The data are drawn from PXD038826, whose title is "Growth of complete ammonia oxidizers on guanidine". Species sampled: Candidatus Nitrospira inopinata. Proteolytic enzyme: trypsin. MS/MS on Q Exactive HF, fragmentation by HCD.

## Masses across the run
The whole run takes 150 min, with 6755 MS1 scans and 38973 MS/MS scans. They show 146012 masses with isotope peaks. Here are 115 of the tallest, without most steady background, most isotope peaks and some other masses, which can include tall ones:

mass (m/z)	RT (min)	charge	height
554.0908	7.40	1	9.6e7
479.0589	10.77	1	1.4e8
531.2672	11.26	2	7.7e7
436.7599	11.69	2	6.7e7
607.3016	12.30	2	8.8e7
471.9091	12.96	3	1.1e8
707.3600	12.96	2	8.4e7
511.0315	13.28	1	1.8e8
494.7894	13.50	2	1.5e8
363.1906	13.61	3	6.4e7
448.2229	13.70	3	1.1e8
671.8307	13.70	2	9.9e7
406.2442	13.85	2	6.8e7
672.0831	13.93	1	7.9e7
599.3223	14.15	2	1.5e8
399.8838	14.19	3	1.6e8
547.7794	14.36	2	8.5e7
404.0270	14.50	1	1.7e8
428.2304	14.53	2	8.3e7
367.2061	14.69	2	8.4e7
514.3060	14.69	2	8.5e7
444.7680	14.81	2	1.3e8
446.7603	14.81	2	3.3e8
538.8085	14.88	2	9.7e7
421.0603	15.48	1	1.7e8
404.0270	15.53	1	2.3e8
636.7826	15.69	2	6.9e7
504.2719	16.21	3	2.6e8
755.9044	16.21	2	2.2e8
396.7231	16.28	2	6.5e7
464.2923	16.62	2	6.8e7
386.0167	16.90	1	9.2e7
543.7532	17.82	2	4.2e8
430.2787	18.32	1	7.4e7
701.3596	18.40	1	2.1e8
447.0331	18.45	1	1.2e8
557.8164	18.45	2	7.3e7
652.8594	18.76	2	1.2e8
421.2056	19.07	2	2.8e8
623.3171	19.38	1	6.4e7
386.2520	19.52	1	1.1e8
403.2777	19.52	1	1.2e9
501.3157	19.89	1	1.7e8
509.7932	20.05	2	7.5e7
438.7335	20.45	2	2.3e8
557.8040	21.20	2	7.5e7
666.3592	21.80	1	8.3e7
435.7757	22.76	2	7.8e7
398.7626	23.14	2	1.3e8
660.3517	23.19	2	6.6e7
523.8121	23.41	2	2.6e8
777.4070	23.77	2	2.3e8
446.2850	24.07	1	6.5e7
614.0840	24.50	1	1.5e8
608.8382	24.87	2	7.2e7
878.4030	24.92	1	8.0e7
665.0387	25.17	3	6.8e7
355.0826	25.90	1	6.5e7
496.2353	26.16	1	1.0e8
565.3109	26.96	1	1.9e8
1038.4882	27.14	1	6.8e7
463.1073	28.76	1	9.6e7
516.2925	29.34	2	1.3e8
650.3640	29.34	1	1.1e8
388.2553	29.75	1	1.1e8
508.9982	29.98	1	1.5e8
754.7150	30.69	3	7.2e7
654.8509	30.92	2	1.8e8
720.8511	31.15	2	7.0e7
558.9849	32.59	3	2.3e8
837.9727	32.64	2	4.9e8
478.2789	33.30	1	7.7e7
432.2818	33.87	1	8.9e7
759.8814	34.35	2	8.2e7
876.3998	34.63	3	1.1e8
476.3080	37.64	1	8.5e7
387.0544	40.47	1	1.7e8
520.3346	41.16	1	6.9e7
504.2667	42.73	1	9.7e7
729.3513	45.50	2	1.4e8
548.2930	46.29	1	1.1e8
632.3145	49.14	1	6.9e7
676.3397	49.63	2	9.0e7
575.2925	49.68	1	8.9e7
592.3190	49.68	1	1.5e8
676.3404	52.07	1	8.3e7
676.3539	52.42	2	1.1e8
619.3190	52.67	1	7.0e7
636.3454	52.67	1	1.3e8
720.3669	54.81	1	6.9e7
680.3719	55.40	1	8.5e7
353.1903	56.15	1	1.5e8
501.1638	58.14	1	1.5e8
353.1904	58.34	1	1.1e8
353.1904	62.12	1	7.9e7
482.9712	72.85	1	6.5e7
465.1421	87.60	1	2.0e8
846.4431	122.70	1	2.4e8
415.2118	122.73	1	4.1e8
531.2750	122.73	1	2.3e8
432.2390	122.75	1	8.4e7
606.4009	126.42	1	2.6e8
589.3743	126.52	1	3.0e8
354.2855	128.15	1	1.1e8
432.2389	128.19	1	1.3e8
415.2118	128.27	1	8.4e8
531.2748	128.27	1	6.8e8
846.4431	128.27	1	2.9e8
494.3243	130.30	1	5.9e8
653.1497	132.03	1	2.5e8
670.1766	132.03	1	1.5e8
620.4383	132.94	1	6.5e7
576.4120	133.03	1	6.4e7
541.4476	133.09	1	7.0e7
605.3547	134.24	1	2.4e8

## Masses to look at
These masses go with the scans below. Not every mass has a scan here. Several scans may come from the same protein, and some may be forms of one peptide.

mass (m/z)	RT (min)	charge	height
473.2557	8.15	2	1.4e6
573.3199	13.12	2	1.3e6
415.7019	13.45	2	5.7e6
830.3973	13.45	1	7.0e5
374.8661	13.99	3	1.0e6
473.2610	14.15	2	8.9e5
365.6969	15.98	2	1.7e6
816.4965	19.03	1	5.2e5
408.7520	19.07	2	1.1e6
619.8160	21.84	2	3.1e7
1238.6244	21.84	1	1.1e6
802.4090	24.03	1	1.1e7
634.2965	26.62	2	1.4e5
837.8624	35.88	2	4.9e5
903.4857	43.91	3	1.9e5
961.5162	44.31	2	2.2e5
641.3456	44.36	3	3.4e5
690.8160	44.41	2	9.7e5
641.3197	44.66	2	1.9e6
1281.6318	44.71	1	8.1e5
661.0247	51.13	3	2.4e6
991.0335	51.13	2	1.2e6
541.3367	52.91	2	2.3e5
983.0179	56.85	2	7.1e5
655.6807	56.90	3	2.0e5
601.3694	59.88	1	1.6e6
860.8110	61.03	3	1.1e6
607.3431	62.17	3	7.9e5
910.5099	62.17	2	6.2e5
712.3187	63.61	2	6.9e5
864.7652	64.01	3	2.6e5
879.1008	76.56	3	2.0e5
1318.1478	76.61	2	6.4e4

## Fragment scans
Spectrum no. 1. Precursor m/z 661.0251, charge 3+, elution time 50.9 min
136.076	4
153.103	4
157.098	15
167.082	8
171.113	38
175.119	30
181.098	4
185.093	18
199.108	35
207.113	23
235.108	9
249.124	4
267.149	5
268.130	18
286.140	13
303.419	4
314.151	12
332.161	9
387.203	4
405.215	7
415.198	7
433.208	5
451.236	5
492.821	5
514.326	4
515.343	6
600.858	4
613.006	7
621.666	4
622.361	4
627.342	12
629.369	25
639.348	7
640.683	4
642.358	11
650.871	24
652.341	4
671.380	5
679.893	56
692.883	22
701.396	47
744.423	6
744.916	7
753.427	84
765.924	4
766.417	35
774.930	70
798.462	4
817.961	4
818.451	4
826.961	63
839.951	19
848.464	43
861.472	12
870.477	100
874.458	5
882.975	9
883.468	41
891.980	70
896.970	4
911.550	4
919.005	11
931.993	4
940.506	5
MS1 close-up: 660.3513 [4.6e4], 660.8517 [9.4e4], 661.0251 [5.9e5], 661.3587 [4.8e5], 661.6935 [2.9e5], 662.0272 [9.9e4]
Rank 1: TPSFFTGSEVIK[Carbamyl]EAIRR (85%); alternatively other (15%)
Peak labels:
PS-CO internal	157.10
PS-H2O internal	167.08
a2	171.11
y1	175.12
b2-H2O	181.10
PS internal	185.09
b2	199.11
SF-CO internal	207.11
SF internal	235.11
FT internal	249.12
b3-H2O	268.13
b3	286.14
PSF-H2O internal	314.15
PSF internal	332.16
a4	405.22
b4-H2O	415.20
b4	433.21
y8++	514.33
y4	515.34
y10++	622.36
y16+++	627.34
y11-NH3++	642.36
y11++	650.87
y12-NH3++	692.88
y12++	701.40
y13-H2O++	765.92
y13-NH3++	766.42
y13++	774.93
y6-NH3	798.46
y14-NH3++	839.95
y14++	848.46
y15-H2O++	882.98
y15-NH3++	883.47
y15++	891.98
y7-NH3	911.55
y16-NH3++	931.99
y16++	940.51

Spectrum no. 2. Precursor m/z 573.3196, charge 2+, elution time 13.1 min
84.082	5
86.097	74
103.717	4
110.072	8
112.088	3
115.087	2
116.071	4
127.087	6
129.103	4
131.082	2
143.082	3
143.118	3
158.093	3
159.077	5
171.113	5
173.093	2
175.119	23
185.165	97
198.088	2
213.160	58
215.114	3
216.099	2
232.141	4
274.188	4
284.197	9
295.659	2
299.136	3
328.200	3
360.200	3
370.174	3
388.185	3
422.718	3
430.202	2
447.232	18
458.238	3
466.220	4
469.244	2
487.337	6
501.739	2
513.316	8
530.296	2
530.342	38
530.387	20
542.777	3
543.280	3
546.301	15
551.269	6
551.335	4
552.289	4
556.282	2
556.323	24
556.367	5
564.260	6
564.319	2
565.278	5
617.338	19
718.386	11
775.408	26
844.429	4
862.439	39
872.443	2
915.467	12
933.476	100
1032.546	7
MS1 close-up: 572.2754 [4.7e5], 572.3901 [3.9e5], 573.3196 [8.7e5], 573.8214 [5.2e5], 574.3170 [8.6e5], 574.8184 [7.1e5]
Rank 1: IVASGTAVSQGR (99%)
Peak labels:
imm. L/I	86.10
imm. R-NH3	112.09
AS-CO internal	131.08
VA-CO internal	143.12
y1-NH3	158.09
AS internal	159.08
VA internal	171.11
TA internal	173.09
y1	175.12
a2	185.17
SQ-H2O internal	198.09
b2	213.16
y2-NH3	215.11
SQ internal	216.10
y2	232.14
b3	284.20
y3	360.20
y9-H2O++	422.72
y4-NH3	430.20
y4	447.23
y10-H2O++	458.24
y5	546.30
precursor-H2O++	564.32
y6	617.34
y7	718.39
y8	775.41
y9-H2O	844.43
y9	862.44
y10-H2O	915.47
y10	933.48
y11	1032.55

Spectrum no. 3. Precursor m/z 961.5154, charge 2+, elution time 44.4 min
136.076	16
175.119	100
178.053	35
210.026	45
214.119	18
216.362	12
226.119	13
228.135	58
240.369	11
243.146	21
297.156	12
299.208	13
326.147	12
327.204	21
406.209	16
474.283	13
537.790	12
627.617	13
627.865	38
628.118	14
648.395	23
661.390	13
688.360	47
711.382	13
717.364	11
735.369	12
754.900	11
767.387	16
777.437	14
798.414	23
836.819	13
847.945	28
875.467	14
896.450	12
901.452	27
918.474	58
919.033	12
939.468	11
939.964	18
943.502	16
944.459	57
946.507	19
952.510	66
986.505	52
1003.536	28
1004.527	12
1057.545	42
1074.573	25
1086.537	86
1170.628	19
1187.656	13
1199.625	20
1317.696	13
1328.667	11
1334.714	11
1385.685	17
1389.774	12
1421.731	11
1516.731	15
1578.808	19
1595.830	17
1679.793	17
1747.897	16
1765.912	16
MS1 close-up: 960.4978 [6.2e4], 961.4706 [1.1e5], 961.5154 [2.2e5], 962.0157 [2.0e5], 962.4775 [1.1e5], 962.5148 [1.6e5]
Rank 1: AGVVSSSFIAPEEFGLRR (99%)
Peak labels:
y1	175.12
b3	228.14
a4	299.21
b4	327.20
FGLR internal	474.28
y9++	537.79
y5	648.40
y12++	711.38
b8-H2O	717.36
b8	735.37
y13++	754.90
y6	777.44
y14++	798.41
y15++	847.95
precursor-H2O++	952.51
y8-NH3	986.51
y8	1003.54
y9-NH3	1057.55
y9	1074.57
y10-NH3	1170.63
y10	1187.66
y11-NH3	1317.70
y11	1334.71
y14-NH3	1578.81
y14	1595.83
b17	1747.90

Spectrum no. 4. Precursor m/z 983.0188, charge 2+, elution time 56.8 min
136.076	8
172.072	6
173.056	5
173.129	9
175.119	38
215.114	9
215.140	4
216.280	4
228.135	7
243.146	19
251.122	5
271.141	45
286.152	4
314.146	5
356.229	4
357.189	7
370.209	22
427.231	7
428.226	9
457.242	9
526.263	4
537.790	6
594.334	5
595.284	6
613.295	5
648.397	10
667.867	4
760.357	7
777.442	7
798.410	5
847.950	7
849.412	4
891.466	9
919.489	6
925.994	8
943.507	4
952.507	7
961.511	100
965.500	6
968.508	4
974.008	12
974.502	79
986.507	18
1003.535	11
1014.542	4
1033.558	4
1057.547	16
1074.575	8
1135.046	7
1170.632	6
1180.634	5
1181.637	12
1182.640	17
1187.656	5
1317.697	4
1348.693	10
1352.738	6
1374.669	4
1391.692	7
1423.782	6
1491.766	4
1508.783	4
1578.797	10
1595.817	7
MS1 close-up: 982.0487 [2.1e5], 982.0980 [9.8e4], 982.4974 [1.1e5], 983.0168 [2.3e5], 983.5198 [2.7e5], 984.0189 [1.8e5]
Relative to scan 3, the neutral mass is about 43.01 Da heavier. Shared peaks include scan 3's y6, y8, y9, y9++, y10, y14, y14++ and y15++. Moved by the same mass: scan 3's b3 to 271.14, b4 to 370.21.
Rank 1: [Carbamyl]-AGVVSSSFIAPEEFGLRR (90%)
Peak labels:
b2	172.07
y1	175.12
a3	243.15
b3	271.14
b4	370.21
b5	457.24
b6-H2O	526.26
y9++	537.79
y10++	594.33
b7-H2O	613.30
y5	648.40
y11++	667.87
b8-H2O	760.36
y6	777.44
y14++	798.41
y15++	847.95
b9	891.47
y17++	925.99
precursor-H2O++	974.01
precursor-NH3++	974.50
y8-NH3	986.51
y8	1003.54
y9-NH3	1057.55
y9	1074.58
y10-NH3	1170.63
y10	1187.66
y11-NH3	1317.70
y13-NH3	1491.77
y13	1508.78
y14-NH3	1578.80
y14	1595.82

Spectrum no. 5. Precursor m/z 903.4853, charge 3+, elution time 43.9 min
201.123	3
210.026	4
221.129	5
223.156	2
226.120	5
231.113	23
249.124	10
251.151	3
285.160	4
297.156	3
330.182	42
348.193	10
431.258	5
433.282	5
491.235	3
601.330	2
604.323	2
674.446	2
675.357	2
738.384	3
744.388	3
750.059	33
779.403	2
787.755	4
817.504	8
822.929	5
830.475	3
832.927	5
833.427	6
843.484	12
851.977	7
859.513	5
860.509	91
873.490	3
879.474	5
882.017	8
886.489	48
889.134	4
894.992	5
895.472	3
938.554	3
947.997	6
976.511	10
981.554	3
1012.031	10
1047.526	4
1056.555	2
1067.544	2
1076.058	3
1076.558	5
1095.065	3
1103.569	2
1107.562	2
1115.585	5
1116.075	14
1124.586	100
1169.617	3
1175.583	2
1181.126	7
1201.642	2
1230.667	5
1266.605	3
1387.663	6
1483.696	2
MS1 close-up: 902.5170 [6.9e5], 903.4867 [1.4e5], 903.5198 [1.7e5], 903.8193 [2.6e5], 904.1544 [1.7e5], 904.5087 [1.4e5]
Rank 1: FTVIPQAGHLSNLEQPDAFNRVVR (99%)
Peak labels:
TV internal	201.12
a2	221.13
HL-CO internal	223.16
PQ internal	226.12
b2-H2O	231.11
b2	249.12
HL internal	251.15
PQA internal	297.16
b3-H2O	330.18
b3	348.19
y7++	431.26
PQAGH internal	491.24
y10++	601.33
PQAGHL internal	604.32
y21+++	787.76
y14++	822.93
y15++	879.47
y16++	948.00
y17++	976.51
y18++	1012.03
y9-NH3	1056.56
y19-NH3++	1067.54
y19++	1076.06
y19++ isotope	1076.56
y20-H2O++	1115.59
y20-NH3++	1116.08
y20++	1124.59
y21++	1181.13
y10	1201.64
y22++	1230.67

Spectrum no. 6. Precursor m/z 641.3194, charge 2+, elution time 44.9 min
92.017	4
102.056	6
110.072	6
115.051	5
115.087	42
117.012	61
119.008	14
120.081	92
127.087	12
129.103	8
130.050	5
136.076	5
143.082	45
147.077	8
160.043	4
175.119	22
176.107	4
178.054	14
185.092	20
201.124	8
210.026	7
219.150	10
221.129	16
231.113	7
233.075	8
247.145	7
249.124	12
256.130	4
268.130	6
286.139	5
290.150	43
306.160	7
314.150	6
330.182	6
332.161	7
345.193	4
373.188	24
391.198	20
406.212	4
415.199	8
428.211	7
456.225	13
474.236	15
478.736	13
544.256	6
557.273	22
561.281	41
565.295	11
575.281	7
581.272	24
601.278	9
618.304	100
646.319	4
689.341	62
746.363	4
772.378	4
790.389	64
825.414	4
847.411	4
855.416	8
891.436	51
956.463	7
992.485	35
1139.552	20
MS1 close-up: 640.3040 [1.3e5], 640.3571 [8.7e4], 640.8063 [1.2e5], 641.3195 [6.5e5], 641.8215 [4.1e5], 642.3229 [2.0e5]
Rank 1: [Carbamyl]-VFTTTAGPGTMR (85%); alternatively other (15%)
Peak labels:
a1	115.09
imm. F	120.08
b1	143.08
y1	175.12
FT-CO internal	221.13
FT-H2O internal	231.11
FT internal	249.12
PGT internal	256.13
b2	290.15
y2	306.16
b3-H2O	373.19
b3	391.20
b4-H2O	474.24
y5-NH3	544.26
y5	561.28
b5-H2O	575.28
y6-NH3	601.28
y6	618.30
b6-H2O	646.32
y7	689.34
y8-H2O	772.38
y8	790.39
y9	891.44
y10	992.49
y11	1139.55

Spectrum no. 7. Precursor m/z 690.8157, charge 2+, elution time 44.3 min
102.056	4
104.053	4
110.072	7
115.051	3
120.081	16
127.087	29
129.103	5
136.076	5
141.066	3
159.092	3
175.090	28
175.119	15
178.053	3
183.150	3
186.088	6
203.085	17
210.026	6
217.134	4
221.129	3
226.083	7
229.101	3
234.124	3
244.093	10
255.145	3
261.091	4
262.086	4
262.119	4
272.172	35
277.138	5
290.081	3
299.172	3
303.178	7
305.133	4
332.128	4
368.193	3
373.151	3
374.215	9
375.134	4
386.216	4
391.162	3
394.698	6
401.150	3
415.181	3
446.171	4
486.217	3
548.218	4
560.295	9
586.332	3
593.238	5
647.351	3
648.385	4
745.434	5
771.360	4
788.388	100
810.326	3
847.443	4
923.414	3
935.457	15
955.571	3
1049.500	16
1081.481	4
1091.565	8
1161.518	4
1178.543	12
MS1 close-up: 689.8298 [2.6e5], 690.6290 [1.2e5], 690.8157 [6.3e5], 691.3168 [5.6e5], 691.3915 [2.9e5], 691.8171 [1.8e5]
Rank 1: AMENFPMWAGAR (99%)
Peak labels:
imm. E	102.06
imm. M	104.05
imm. F	120.08
imm. W	159.09
a2	175.09
y1	175.12
b2	203.09
EN-H2O internal	226.08
PM internal	229.10
NF-CO internal	234.12
EN internal	244.09
ME internal	261.09
NF internal	262.12
y3	303.18
b3	332.13
ENF-H2O internal	373.15
y4	374.22
MEN internal	375.13
ENF internal	391.16
y7++	394.70
PMW internal	415.18
b4	446.17
PMWA internal	486.22
y5	560.30
b5	593.24
y7-NH3	771.36
y7	788.39
y8	935.46
y9	1049.50
y10-NH3	1161.52
y10	1178.54

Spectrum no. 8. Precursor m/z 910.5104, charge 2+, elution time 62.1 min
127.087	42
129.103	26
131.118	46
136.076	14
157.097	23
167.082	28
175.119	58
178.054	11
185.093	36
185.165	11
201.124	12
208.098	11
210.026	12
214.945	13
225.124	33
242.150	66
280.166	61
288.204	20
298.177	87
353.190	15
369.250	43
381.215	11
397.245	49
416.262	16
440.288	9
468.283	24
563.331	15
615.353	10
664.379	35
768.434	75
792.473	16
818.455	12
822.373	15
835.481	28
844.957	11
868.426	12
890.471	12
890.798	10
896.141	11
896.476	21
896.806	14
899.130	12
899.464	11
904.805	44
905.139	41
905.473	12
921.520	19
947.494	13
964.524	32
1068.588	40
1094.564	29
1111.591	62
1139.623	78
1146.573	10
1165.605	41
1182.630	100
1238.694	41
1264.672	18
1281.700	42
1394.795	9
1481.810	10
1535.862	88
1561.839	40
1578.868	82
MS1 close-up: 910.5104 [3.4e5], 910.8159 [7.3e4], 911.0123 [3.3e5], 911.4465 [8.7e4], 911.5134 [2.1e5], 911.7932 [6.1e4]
Rank 1: IQPSLVAFEK[Carbamyl]TFQLR (90%)
Peak labels:
PS-CO internal	157.10
PS-H2O internal	167.08
y1	175.12
PS internal	185.09
SL internal	201.12
b2-NH3	225.12
b2	242.15
PSL-H2O internal	280.17
y2	288.20
PSL internal	298.18
PSLV internal	397.25
y3	416.26
PSLVA internal	468.28
y4	563.33
PSLVAF internal	615.35
y5	664.38
y6-NH3	818.46
y6	835.48
y14-H2O++	844.96
y7-NH3	947.49
y7	964.52
y8-NH3	1094.56
y8	1111.59
b10-NH3	1139.62
y9-NH3	1165.61
y9	1182.63
y10-NH3	1264.67
y10	1281.70
y11	1394.80
y12	1481.81
y13-NH3	1561.84
y13	1578.87

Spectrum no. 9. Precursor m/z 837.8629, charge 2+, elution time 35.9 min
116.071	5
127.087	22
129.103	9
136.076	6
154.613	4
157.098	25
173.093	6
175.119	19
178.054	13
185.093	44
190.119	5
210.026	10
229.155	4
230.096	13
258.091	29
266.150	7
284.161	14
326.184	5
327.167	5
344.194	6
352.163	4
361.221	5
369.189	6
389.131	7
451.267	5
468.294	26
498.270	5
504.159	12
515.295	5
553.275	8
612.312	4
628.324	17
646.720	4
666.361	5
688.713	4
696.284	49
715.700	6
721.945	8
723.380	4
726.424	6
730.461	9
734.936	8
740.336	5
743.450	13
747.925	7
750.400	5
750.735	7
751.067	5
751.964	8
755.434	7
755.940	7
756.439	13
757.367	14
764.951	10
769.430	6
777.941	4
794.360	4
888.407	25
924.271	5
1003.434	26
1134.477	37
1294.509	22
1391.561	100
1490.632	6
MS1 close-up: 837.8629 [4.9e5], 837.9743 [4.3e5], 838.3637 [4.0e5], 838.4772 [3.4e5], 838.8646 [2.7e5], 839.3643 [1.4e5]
Rank 1: SPVPC[Carbamidomethyl]MDMEC[Carbamidomethyl]PPVR (99%)
Peak labels:
a2	157.10
y1	175.12
b2	185.09
PC[Carbamidomethyl]-CO internal	230.10
PC[Carbamidomethyl] internal	258.09
b3-H2O	266.15
b3	284.16
PC[Carbamidomethyl]M internal	389.13
y4-NH3	451.27
y4	468.29
PC[Carbamidomethyl]MD internal	504.16
y5	628.32
y11++	696.28
y6-NH3	740.34
y6	757.37
y7	888.41
y8	1003.43
y9	1134.48
y10	1294.51
y11	1391.56
y12	1490.63

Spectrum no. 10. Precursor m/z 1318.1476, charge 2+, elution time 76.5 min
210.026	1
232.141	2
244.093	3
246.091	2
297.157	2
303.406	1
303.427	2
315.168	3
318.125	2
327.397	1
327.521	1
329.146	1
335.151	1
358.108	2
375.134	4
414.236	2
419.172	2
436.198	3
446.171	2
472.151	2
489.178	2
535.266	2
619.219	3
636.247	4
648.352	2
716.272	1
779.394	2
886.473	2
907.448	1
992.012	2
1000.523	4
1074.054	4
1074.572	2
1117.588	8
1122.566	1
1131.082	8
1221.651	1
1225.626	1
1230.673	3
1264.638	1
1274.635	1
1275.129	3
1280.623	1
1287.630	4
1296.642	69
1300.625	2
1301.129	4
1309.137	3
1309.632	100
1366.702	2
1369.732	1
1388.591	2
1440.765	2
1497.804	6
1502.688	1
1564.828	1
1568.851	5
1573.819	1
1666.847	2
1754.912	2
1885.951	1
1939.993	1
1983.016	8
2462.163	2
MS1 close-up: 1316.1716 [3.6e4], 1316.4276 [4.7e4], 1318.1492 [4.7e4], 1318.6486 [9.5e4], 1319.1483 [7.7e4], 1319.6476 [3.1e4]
Rank 1: [Carbamyl]-AMENFPMWAGARLPIQMIVTC[Carbamidomethyl]R (85%); alternatively other (15%)
Peak labels:
EN internal	244.09
b2	246.09
y2-NH3	318.13
y2	335.15
b3	375.13
y3-NH3	419.17
y3	436.20
b4-NH3	472.15
b4	489.18
y4	535.27
b5-NH3	619.22
b5	636.25
y5	648.35
b6-NH3	716.27
y6	779.39
y15++	886.47
y7	907.45
y17-NH3++	992.01
y17++	1000.52
y18++	1074.05
y9	1117.59
y19-NH3++	1122.57
y19++	1131.08
y10	1230.67
precursor-H2O++	1309.14
precursor-NH3++	1309.63
b12-NH3	1388.59
y13-NH3	1497.80
y14-NH3	1568.85
y15-NH3	1754.91
y16-NH3	1885.95
y17-NH3	1983.02

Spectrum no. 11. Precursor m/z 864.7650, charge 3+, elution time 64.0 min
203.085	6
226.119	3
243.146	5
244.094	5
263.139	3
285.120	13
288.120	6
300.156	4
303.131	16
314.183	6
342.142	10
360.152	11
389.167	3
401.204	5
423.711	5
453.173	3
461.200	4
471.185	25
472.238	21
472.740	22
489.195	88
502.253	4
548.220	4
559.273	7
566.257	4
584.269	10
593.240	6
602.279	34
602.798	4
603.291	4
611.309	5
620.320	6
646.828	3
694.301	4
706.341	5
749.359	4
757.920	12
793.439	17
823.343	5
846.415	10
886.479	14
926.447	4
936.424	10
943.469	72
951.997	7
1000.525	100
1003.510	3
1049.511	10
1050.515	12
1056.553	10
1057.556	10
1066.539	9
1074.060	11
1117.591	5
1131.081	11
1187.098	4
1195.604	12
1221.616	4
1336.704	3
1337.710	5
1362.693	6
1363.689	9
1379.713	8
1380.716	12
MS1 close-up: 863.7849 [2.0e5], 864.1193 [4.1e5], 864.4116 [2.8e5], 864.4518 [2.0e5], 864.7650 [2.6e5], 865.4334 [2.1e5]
Against scan 10, the neutral mass is about 43.01 Da lighter. Recurring here: scan 10's y9, y15++, y17++, y18++ and y19++. Moved by the same mass: that scan's b2 to 203.09, b5 to 593.24.
Rank 1: AMENFPMWAGARLPIQMIVTC[Carbamidomethyl]R (90%)
Peak labels:
b2	203.09
MWA internal	389.17
y8-NH3++	502.25
b5	593.24
y13++	757.92
y14++	793.44
y15++	886.48
y16++	952.00
y17++	1000.53
y8-NH3	1003.51
y18++	1074.06
y9	1117.59
y19++	1131.08
y20-NH3++	1187.10
y20++	1195.60

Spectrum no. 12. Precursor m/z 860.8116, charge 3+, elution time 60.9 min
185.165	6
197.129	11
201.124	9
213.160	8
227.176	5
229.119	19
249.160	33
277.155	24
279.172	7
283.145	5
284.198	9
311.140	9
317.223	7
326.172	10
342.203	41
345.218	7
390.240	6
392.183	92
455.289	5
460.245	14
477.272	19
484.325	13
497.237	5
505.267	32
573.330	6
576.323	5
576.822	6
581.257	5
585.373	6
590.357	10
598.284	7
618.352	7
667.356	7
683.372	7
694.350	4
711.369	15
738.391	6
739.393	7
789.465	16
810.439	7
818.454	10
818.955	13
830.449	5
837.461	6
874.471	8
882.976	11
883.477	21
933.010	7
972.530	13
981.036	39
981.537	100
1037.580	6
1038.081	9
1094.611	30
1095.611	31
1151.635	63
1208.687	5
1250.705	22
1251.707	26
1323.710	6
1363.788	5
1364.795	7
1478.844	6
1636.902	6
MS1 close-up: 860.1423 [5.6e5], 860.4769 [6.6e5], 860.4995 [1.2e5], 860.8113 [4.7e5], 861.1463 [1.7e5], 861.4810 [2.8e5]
Rank 1: YLDLLPVEGTNLVGPHAGFTPLVR at M+2 (99%)
Peak labels:
LV-CO internal	185.17
PV internal	197.13
LD-CO internal	201.12
LV internal	213.16
LL internal	227.18
LD internal	229.12
a2	249.16
b2	277.16
PVE internal	326.17
LDL internal	342.20
b3	392.18
LDLL internal	455.29
a4	477.27
y4	484.33
b4	505.27
y11++	576.32
y11++ isotope	576.82
y5	585.37
a5	590.36
PVEGTN internal	598.28
b5	618.35
y7	789.47
y16++	818.45
y16++ isotope	818.96
y17++	882.98
y17++ isotope	883.48
y19-NH3++	972.53
y19++	981.04
y19++ isotope	981.54
y20++	1037.58
y20++ isotope	1038.08
y10	1094.61
y10 isotope	1095.61
y11	1151.64
y12	1250.71
y12 isotope	1251.71
y13	1363.79
y13 isotope	1364.80

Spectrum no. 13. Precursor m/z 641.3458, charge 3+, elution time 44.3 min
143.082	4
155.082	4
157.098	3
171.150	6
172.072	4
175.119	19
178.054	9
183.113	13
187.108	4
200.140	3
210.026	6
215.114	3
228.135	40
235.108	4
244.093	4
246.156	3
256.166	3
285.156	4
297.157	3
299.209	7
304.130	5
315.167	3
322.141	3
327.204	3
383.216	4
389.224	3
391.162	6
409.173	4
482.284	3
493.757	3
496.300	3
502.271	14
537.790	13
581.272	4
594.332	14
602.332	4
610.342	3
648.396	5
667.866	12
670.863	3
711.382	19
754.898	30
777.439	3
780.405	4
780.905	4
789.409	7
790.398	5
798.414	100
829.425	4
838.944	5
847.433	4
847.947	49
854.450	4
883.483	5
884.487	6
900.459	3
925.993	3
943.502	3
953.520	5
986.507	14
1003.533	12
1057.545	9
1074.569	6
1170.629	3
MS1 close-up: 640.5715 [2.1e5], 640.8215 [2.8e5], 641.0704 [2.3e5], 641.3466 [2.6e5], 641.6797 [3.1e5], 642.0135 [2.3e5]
The same neutral mass as scan 3, in a different charge state and at about the same time. The peaks in common include scan 3's y6, y8, y9, y9++, y12++, y13++, y14++ and y15++.
Rank 1: AGVVSSSFIAPEEFGLRR (99%)
Peak labels:
GV internal	157.10
y1	175.12
VS internal	187.11
a3	200.14
b3	228.14
SF internal	235.11
GVV internal	256.17
a4	299.21
SSF-H2O internal	304.13
SSF internal	322.14
b4	327.20
y6++	389.22
SSSF internal	409.17
y8-NH3++	493.76
y8++	502.27
y9++	537.79
y10++	594.33
y5	648.40
y11++	667.87
y12++	711.38
y13++	754.90
y6	777.44
y14-H2O++	789.41
y14++	798.41
y15-H2O++	838.94
y15++	847.95
y17++	925.99
y8-NH3	986.51
y8	1003.53
y9-NH3	1057.55
y9	1074.57
y10-NH3	1170.63

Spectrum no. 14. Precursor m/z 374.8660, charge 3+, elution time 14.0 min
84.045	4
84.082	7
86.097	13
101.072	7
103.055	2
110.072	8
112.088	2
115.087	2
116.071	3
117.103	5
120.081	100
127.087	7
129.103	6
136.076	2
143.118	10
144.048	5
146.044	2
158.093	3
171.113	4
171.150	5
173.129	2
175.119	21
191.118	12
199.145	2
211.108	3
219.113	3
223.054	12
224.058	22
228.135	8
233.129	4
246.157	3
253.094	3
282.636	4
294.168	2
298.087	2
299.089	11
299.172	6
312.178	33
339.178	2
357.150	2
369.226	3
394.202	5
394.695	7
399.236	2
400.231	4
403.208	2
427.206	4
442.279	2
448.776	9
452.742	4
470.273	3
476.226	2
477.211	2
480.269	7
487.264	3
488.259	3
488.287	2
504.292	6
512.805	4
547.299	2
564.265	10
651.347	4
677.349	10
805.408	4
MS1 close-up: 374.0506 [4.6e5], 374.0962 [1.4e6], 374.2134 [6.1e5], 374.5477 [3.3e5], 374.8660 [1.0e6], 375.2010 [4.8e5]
Rank 1: FAVQIHDHR (99%)
Peak labels:
imm. Q-NH3	84.05
imm. L/I	86.10
imm. Q	101.07
imm. H	110.07
imm. R-NH3	112.09
imm. F	120.08
AV-CO internal	143.12
y1-NH3	158.09
AV internal	171.11
y1	175.12
a2	191.12
b2	219.11
VQ internal	228.14
HD internal	253.09
y4++	282.64
y2-H2O	294.17
AVQ internal	299.17
y2	312.18
y5++	339.18
y6-H2O++	394.20
y6-NH3++	394.70
y6++	403.21
y3	427.21
y7++	452.74
y8++	488.26
y4	564.27
y5	677.35
y6	805.41

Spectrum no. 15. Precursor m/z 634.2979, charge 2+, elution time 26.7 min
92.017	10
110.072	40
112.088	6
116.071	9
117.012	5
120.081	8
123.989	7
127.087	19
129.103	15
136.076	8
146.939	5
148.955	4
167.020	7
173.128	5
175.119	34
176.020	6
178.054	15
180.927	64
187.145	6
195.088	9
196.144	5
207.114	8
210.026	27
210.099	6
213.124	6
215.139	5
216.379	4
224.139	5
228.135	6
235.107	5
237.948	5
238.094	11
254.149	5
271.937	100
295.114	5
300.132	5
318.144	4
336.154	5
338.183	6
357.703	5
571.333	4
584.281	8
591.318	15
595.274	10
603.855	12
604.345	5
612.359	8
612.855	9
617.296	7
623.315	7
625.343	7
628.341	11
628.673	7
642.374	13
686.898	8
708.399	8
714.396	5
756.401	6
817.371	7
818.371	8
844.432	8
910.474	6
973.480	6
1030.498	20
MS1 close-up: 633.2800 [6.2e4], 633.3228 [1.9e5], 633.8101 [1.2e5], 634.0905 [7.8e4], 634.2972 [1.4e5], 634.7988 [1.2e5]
Rank 1: [Carbamyl]-GHGESDAPLWR (85%); alternatively other (15%)
Peak labels:
imm. H	110.07
imm. R-NH3	112.09
y1	175.12
a2	210.10
b2	238.09
b3	295.11
y4	571.33
y10++	584.28
y5-NH3	625.34
y5	642.37
y7	844.43
y8	973.48
y9	1030.50

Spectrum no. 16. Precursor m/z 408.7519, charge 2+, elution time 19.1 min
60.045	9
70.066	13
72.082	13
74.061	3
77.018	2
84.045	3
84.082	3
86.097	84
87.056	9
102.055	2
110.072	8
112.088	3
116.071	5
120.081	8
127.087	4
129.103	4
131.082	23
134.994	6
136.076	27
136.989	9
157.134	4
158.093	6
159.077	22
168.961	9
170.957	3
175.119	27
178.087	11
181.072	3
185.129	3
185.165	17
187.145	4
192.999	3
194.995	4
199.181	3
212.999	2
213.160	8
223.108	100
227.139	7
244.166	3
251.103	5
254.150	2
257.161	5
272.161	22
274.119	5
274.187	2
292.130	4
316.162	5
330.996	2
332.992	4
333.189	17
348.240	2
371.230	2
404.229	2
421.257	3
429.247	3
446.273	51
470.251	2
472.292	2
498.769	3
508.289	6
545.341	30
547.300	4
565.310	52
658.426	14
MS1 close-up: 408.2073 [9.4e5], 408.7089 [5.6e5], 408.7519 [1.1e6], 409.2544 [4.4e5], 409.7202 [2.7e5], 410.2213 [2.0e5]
Rank 1: SALVIGTR (85%); alternatively other (15%)
Peak labels:
a1	60.05
imm. V	72.08
imm. T	74.06
imm. L/I	86.10
imm. R-NH3	112.09
a2	131.08
AL-CO internal	157.13
y1-NH3	158.09
b2	159.08
y1	175.12
AL internal	185.13
LV-CO internal	185.17
LV internal	213.16
a3	244.17
b3-H2O	254.15
b3	272.16
y3-NH3	316.16
y3	333.19
b4	371.23
y4-NH3	429.25
y4	446.27
y5	545.34
y6	658.43

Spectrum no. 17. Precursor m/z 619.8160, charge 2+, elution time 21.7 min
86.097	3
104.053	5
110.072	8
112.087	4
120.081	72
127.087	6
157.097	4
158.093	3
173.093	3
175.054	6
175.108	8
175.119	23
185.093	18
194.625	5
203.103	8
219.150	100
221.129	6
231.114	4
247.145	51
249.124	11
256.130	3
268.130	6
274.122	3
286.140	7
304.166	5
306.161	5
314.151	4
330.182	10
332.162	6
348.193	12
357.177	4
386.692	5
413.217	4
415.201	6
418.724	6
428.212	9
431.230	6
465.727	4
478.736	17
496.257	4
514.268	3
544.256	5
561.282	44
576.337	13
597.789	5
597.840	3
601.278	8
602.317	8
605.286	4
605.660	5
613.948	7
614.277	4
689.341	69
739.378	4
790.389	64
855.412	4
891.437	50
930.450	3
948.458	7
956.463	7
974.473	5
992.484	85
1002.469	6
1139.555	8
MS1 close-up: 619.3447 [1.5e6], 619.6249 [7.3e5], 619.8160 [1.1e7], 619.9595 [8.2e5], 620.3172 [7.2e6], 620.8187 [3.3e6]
Compared with scan 6, the neutral mass is about 43.01 Da lighter. Recurring here: that scan's y1, y2, y5, y7, y8, y9, y10 and y11. Shifted by that mass: that scan's b2 to 247.15, b3 to 348.19.
Rank 1: VFTTTAGPGTMR (99%)
Peak labels:
imm. M	104.05
imm. R-NH3	112.09
imm. F	120.08
y1-NH3	158.09
TA internal	173.09
TT-CO internal	175.11
y1	175.12
TT-H2O internal	185.09
TT internal	203.10
a2	219.15
FT-CO internal	221.13
FT-H2O internal	231.11
b2	247.15
FT internal	249.12
PGT internal	256.13
y2	306.16
b3-H2O	330.18
b3	348.19
y8-H2O++	386.69
b4-H2O	431.23
y5-NH3	544.26
y5	561.28
y6-NH3	601.28
y7	689.34
y8	790.39
y9	891.44
y10-H2O	974.47
y10	992.48
y11	1139.56

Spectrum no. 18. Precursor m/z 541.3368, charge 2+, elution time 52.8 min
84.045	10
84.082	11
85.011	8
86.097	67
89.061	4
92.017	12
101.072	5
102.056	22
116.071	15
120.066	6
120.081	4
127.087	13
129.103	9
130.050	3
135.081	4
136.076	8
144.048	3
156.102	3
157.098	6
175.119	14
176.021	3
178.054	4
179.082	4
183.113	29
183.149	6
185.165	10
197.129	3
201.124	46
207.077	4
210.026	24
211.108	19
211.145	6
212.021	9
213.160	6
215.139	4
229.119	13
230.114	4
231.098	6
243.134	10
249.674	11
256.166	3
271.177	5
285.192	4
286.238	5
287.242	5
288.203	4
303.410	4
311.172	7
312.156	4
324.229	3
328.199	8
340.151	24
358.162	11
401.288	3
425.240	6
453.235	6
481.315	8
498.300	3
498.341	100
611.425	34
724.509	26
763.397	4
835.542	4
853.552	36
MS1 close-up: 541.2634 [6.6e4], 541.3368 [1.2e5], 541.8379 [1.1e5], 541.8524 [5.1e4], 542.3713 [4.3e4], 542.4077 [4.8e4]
Rank 1: EVELLPILR (99%)
Peak labels:
imm. E-H2O	84.05
imm. L/I	86.10
a1	102.06
y1	175.12
LP-CO internal	183.15
a2	201.12
b2-H2O	211.11
LP internal	211.15
EL-CO internal	215.14
b2	229.12
EL internal	243.13
y4++	249.67
y2-NH3	271.18
y2	288.20
LLP internal	324.23
b3-H2O	340.15
b3	358.16
y3	401.29
b4-H2O	453.24
y4-NH3	481.32
y4	498.34
y5	611.43
y6	724.51
y7-H2O	835.54
y7	853.55

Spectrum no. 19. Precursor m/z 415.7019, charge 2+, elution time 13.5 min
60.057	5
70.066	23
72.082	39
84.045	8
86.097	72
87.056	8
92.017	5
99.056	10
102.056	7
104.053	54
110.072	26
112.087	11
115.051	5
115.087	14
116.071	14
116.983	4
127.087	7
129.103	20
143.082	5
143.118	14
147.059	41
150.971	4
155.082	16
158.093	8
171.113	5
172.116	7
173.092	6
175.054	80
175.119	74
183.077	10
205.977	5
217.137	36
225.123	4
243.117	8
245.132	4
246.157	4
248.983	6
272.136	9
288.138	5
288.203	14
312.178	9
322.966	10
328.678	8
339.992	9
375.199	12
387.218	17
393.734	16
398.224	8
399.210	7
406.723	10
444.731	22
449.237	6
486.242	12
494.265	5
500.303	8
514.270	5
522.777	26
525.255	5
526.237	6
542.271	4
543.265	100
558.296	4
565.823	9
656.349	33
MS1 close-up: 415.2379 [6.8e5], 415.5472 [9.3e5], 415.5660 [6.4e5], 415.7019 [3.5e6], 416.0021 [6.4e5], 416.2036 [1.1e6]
Rank 1: [Carbamyl]-MIGSSHR (90%)
Peak labels:
imm. L/I	86.10
imm. M	104.05
imm. H	110.07
imm. R-NH3	112.09
IG-CO internal	143.12
a1	147.06
y1-NH3	158.09
IG internal	171.11
b1	175.05
y1	175.12
y5++	272.14
b2	288.14
y2	312.18
y6++	328.68
y3	399.21
y4	486.24
y5-H2O	525.26
y5-NH3	526.24
y5	543.27
y6	656.35

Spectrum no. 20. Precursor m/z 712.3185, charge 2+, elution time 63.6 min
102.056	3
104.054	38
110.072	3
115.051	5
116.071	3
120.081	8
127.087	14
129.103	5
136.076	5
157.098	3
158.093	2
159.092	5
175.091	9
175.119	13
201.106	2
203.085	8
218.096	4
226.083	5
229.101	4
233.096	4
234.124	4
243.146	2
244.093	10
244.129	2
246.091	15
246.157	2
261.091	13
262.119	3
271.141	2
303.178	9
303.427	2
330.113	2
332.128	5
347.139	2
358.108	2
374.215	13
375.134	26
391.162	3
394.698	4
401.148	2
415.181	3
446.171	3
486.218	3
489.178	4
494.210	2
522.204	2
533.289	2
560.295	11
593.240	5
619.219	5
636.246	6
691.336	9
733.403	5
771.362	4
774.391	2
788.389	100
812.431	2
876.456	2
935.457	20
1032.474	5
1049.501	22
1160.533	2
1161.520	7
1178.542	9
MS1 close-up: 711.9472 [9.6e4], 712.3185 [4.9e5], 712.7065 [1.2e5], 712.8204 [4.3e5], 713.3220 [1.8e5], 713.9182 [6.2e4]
Compared with scan 7, this peptide measures about 43.01 Da heavier. The peaks in common include scan 7's y3, y4, y5, y7, y7++, y8, y9 and y10. Moved by the same mass: that scan's b2 to 246.09, b3 to 375.13, b4 to 489.18, b5 to 636.25.
Rank 1: [Carbamyl]-AMENFPMWAGAR (80%); alternatively other (20%)
Peak labels:
imm. E	102.06
imm. M	104.05
b1	115.05
imm. F	120.08
y1-NH3	158.09
imm. W	159.09
y1	175.12
PM-CO internal	201.11
a2	218.10
EN-H2O internal	226.08
PM internal	229.10
ME-CO internal	233.10
NF-CO internal	234.12
EN internal	244.09
b2	246.09
y2	246.16
ME internal	261.09
NF internal	262.12
y3	303.18
a3	347.14
y4	374.22
b3	375.13
ENF internal	391.16
y7++	394.70
PMW internal	415.18
PMWA internal	486.22
b4	489.18
MENF internal	522.20
y5	560.30
b5-NH3	619.22
b5	636.25
y6	691.34
y7-NH3	771.36
y7	788.39
y8	935.46
y9-NH3	1032.47
y9	1049.50
y10-H2O	1160.53
y10-NH3	1161.52
y10	1178.54

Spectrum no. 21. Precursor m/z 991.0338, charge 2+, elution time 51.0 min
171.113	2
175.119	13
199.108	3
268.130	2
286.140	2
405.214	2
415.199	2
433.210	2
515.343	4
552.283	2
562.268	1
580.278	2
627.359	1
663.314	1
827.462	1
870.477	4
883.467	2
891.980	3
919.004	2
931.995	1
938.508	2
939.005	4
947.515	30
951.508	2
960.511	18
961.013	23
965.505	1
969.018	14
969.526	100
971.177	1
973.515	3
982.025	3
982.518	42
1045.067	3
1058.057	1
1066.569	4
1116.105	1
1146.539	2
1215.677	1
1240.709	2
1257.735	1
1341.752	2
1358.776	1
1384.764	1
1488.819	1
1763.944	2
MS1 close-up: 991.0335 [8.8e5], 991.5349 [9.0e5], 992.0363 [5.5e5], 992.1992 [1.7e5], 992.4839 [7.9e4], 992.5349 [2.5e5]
Rank 1: TPSFFTGSEVIK[Carbamyl]EAIRR (30%); alternatively other (70%)
Peak labels:
a2	171.11
y1	175.12
b2	199.11
b3-H2O	268.13
b3	286.14
a4	405.21
b4-H2O	415.20
b4	433.21
y4	515.34
a5	552.28
b5-H2O	562.27
b5	580.28
y5-NH3	627.36
b6-H2O	663.31
y15-NH3++	883.47
y15++	891.98
y16-NH3++	932.00
precursor-H2O++	982.03
precursor-NH3++	982.52
y12-NH3	1384.76

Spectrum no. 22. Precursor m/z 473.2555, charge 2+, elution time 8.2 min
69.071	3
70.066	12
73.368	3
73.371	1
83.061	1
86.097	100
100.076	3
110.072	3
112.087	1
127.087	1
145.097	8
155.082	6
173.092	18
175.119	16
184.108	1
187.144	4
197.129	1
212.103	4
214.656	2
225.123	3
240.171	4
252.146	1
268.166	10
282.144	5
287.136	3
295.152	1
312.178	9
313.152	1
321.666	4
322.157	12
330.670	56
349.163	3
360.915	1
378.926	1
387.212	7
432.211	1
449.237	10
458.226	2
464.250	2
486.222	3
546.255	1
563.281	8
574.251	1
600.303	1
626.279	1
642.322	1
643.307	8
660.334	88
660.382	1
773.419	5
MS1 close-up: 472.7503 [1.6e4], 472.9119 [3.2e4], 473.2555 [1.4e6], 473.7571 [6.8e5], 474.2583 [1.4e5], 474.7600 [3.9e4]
Rank 1: ATIPNHHR (99%)
Peak labels:
imm. P	70.07
imm. L/I	86.10
imm. H	110.07
imm. R-NH3	112.09
a2	145.10
b2-H2O	155.08
b2	173.09
y1	175.12
PN-CO internal	184.11
PN internal	212.10
b3-H2O	268.17
y4++	282.14
y2-NH3	295.15
y2	312.18
y5-NH3++	322.16
y5++	330.67
PNH internal	349.16
y6++	387.21
y3-NH3	432.21
y3	449.24
precursor-H2O++	464.25
PNHH internal	486.22
y4-NH3	546.26
y4	563.28
y5-NH3	643.31
y5	660.33
y6	773.42

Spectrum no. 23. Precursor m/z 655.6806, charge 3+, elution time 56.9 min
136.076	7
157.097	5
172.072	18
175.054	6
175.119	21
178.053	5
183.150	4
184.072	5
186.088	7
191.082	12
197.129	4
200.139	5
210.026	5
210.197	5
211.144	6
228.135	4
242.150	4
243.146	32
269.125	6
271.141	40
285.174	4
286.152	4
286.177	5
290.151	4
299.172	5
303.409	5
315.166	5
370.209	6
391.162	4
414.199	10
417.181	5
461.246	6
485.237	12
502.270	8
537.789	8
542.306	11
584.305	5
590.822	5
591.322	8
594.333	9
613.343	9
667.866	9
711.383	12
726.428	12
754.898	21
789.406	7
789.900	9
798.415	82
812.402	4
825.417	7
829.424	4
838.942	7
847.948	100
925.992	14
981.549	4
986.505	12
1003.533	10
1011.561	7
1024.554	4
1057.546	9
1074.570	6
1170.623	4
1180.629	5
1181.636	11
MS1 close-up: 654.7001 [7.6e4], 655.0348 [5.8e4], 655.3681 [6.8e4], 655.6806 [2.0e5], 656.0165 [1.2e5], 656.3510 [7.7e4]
The same neutral mass as scan 4, in a different charge state and at about the same time. The peaks in common include scan 4's y8, y9, y9++, y10++, y11++, y14++, y15++ and y17++.
Rank 1: [Carbamyl]-AGVVSSSFIAPEEFGLRR (85%); alternatively other (15%)
Peak labels:
GV internal	157.10
b2	172.07
y1	175.12
a3	243.15
b3	271.14
VVS internal	286.18
b4	370.21
y8++	502.27
y9++	537.79
y10++	594.33
y11++	667.87
y12++	711.38
y13++	754.90
y14-H2O++	789.41
y14-NH3++	789.90
y14++	798.42
y15-H2O++	838.94
y15++	847.95
y17++	925.99
y8-NH3	986.51
y8	1003.53
y9-NH3	1057.55
y9	1074.57
y10-NH3	1170.62

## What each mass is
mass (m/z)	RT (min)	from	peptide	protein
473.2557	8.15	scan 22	ATIPNHHR	porA
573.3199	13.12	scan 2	IVASGTAVSQGR	porA
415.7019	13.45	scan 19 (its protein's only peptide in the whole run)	[Carbamyl]-MIGSSHR	trpA (rests on one peptide)
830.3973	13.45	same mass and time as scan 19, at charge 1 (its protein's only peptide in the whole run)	[Carbamyl]-MIGSSHR	trpA (rests on one peptide)
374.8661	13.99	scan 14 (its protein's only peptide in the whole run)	FAVQIHDHR	Archease domain-containing protein (A0A0S4KTR4) (rests on one peptide)
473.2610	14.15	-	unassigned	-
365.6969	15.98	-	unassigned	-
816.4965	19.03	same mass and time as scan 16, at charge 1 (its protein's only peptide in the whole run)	SALVIGTR	hemC (rests on one peptide)
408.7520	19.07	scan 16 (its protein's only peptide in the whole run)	SALVIGTR	hemC (rests on one peptide)
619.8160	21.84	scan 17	VFTTTAGPGTMR	porA
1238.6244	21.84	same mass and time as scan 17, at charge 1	VFTTTAGPGTMR	porA
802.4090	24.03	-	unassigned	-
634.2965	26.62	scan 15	[Carbamyl]-GHGESDAPLWR	Putative 3-oxoadipate enol-lactonase (A0A0S4KNC6)
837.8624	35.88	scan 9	SPVPC[Carbamidomethyl]MDMEC[Carbamidomethyl]PPVR	porA
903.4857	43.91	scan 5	FTVIPQAGHLSNLEQPDAFNRVVR	Putative 3-oxoadipate enol-lactonase (A0A0S4KNC6)
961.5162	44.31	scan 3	AGVVSSSFIAPEEFGLRR	trpD
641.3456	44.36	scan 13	AGVVSSSFIAPEEFGLRR	trpD
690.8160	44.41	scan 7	AMENFPMWAGAR	porA
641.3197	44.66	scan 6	[Carbamyl]-VFTTTAGPGTMR	porA
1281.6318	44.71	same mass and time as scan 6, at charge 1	[Carbamyl]-VFTTTAGPGTMR	porA
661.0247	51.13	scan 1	TPSFFTGSEVIK[Carbamyl]EAIRR	porA
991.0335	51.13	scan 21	TPSFFTGSEVIK[Carbamyl]EAIRR (only a guess)	porA, if the peptide is right
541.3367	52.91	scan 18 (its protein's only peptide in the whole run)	EVELLPILR	Uncharacterized protein (A0A0S4KUA6) (rests on one peptide)
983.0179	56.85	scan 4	[Carbamyl]-AGVVSSSFIAPEEFGLRR	trpD
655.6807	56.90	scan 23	[Carbamyl]-AGVVSSSFIAPEEFGLRR	trpD
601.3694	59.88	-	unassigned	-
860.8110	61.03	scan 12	YLDLLPVEGTNLVGPHAGFTPLVR at M+2	thrC
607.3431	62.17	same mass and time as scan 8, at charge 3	IQPSLVAFEK[Carbamyl]TFQLR	thrC
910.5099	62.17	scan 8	IQPSLVAFEK[Carbamyl]TFQLR	thrC
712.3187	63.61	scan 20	[Carbamyl]-AMENFPMWAGAR (uncertain)	porA, if the peptide is right
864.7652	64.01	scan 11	AMENFPMWAGARLPIQMIVTC[Carbamidomethyl]R	porA
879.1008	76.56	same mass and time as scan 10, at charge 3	[Carbamyl]-AMENFPMWAGARLPIQMIVTC[Carbamidomethyl]R	porA
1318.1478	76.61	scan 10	[Carbamyl]-AMENFPMWAGARLPIQMIVTC[Carbamidomethyl]R	porA

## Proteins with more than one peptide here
- Scans 1, 2, 6, 7, 9, 10, 11, 17 and 22: 7 peptides of Pyruvate:ferredoxin oxidoreductase, alpha subunit (porA, A0A0S4KTI0, Candidatus Nitrospira). These scans cover residues 31-47, 103-136, 223-236, 291-302 and 358-365 of its 403 residues. Scans 20 and 21 may belong here too.
- Scans 5 and 15: 2 peptides of Putative 3-oxoadipate enol-lactonase (NITINOP_0973, A0A0S4KNC6, Candidatus Nitrospira). These scans cover residues 54-64 and 233-256 of its 265 residues.
- Scans 8 and 12: 2 peptides of Threonine synthase (thrC, A0A0S4KW21, Candidatus Nitrospira). These scans cover residues 59-82 and 395-409 of its 416 residues.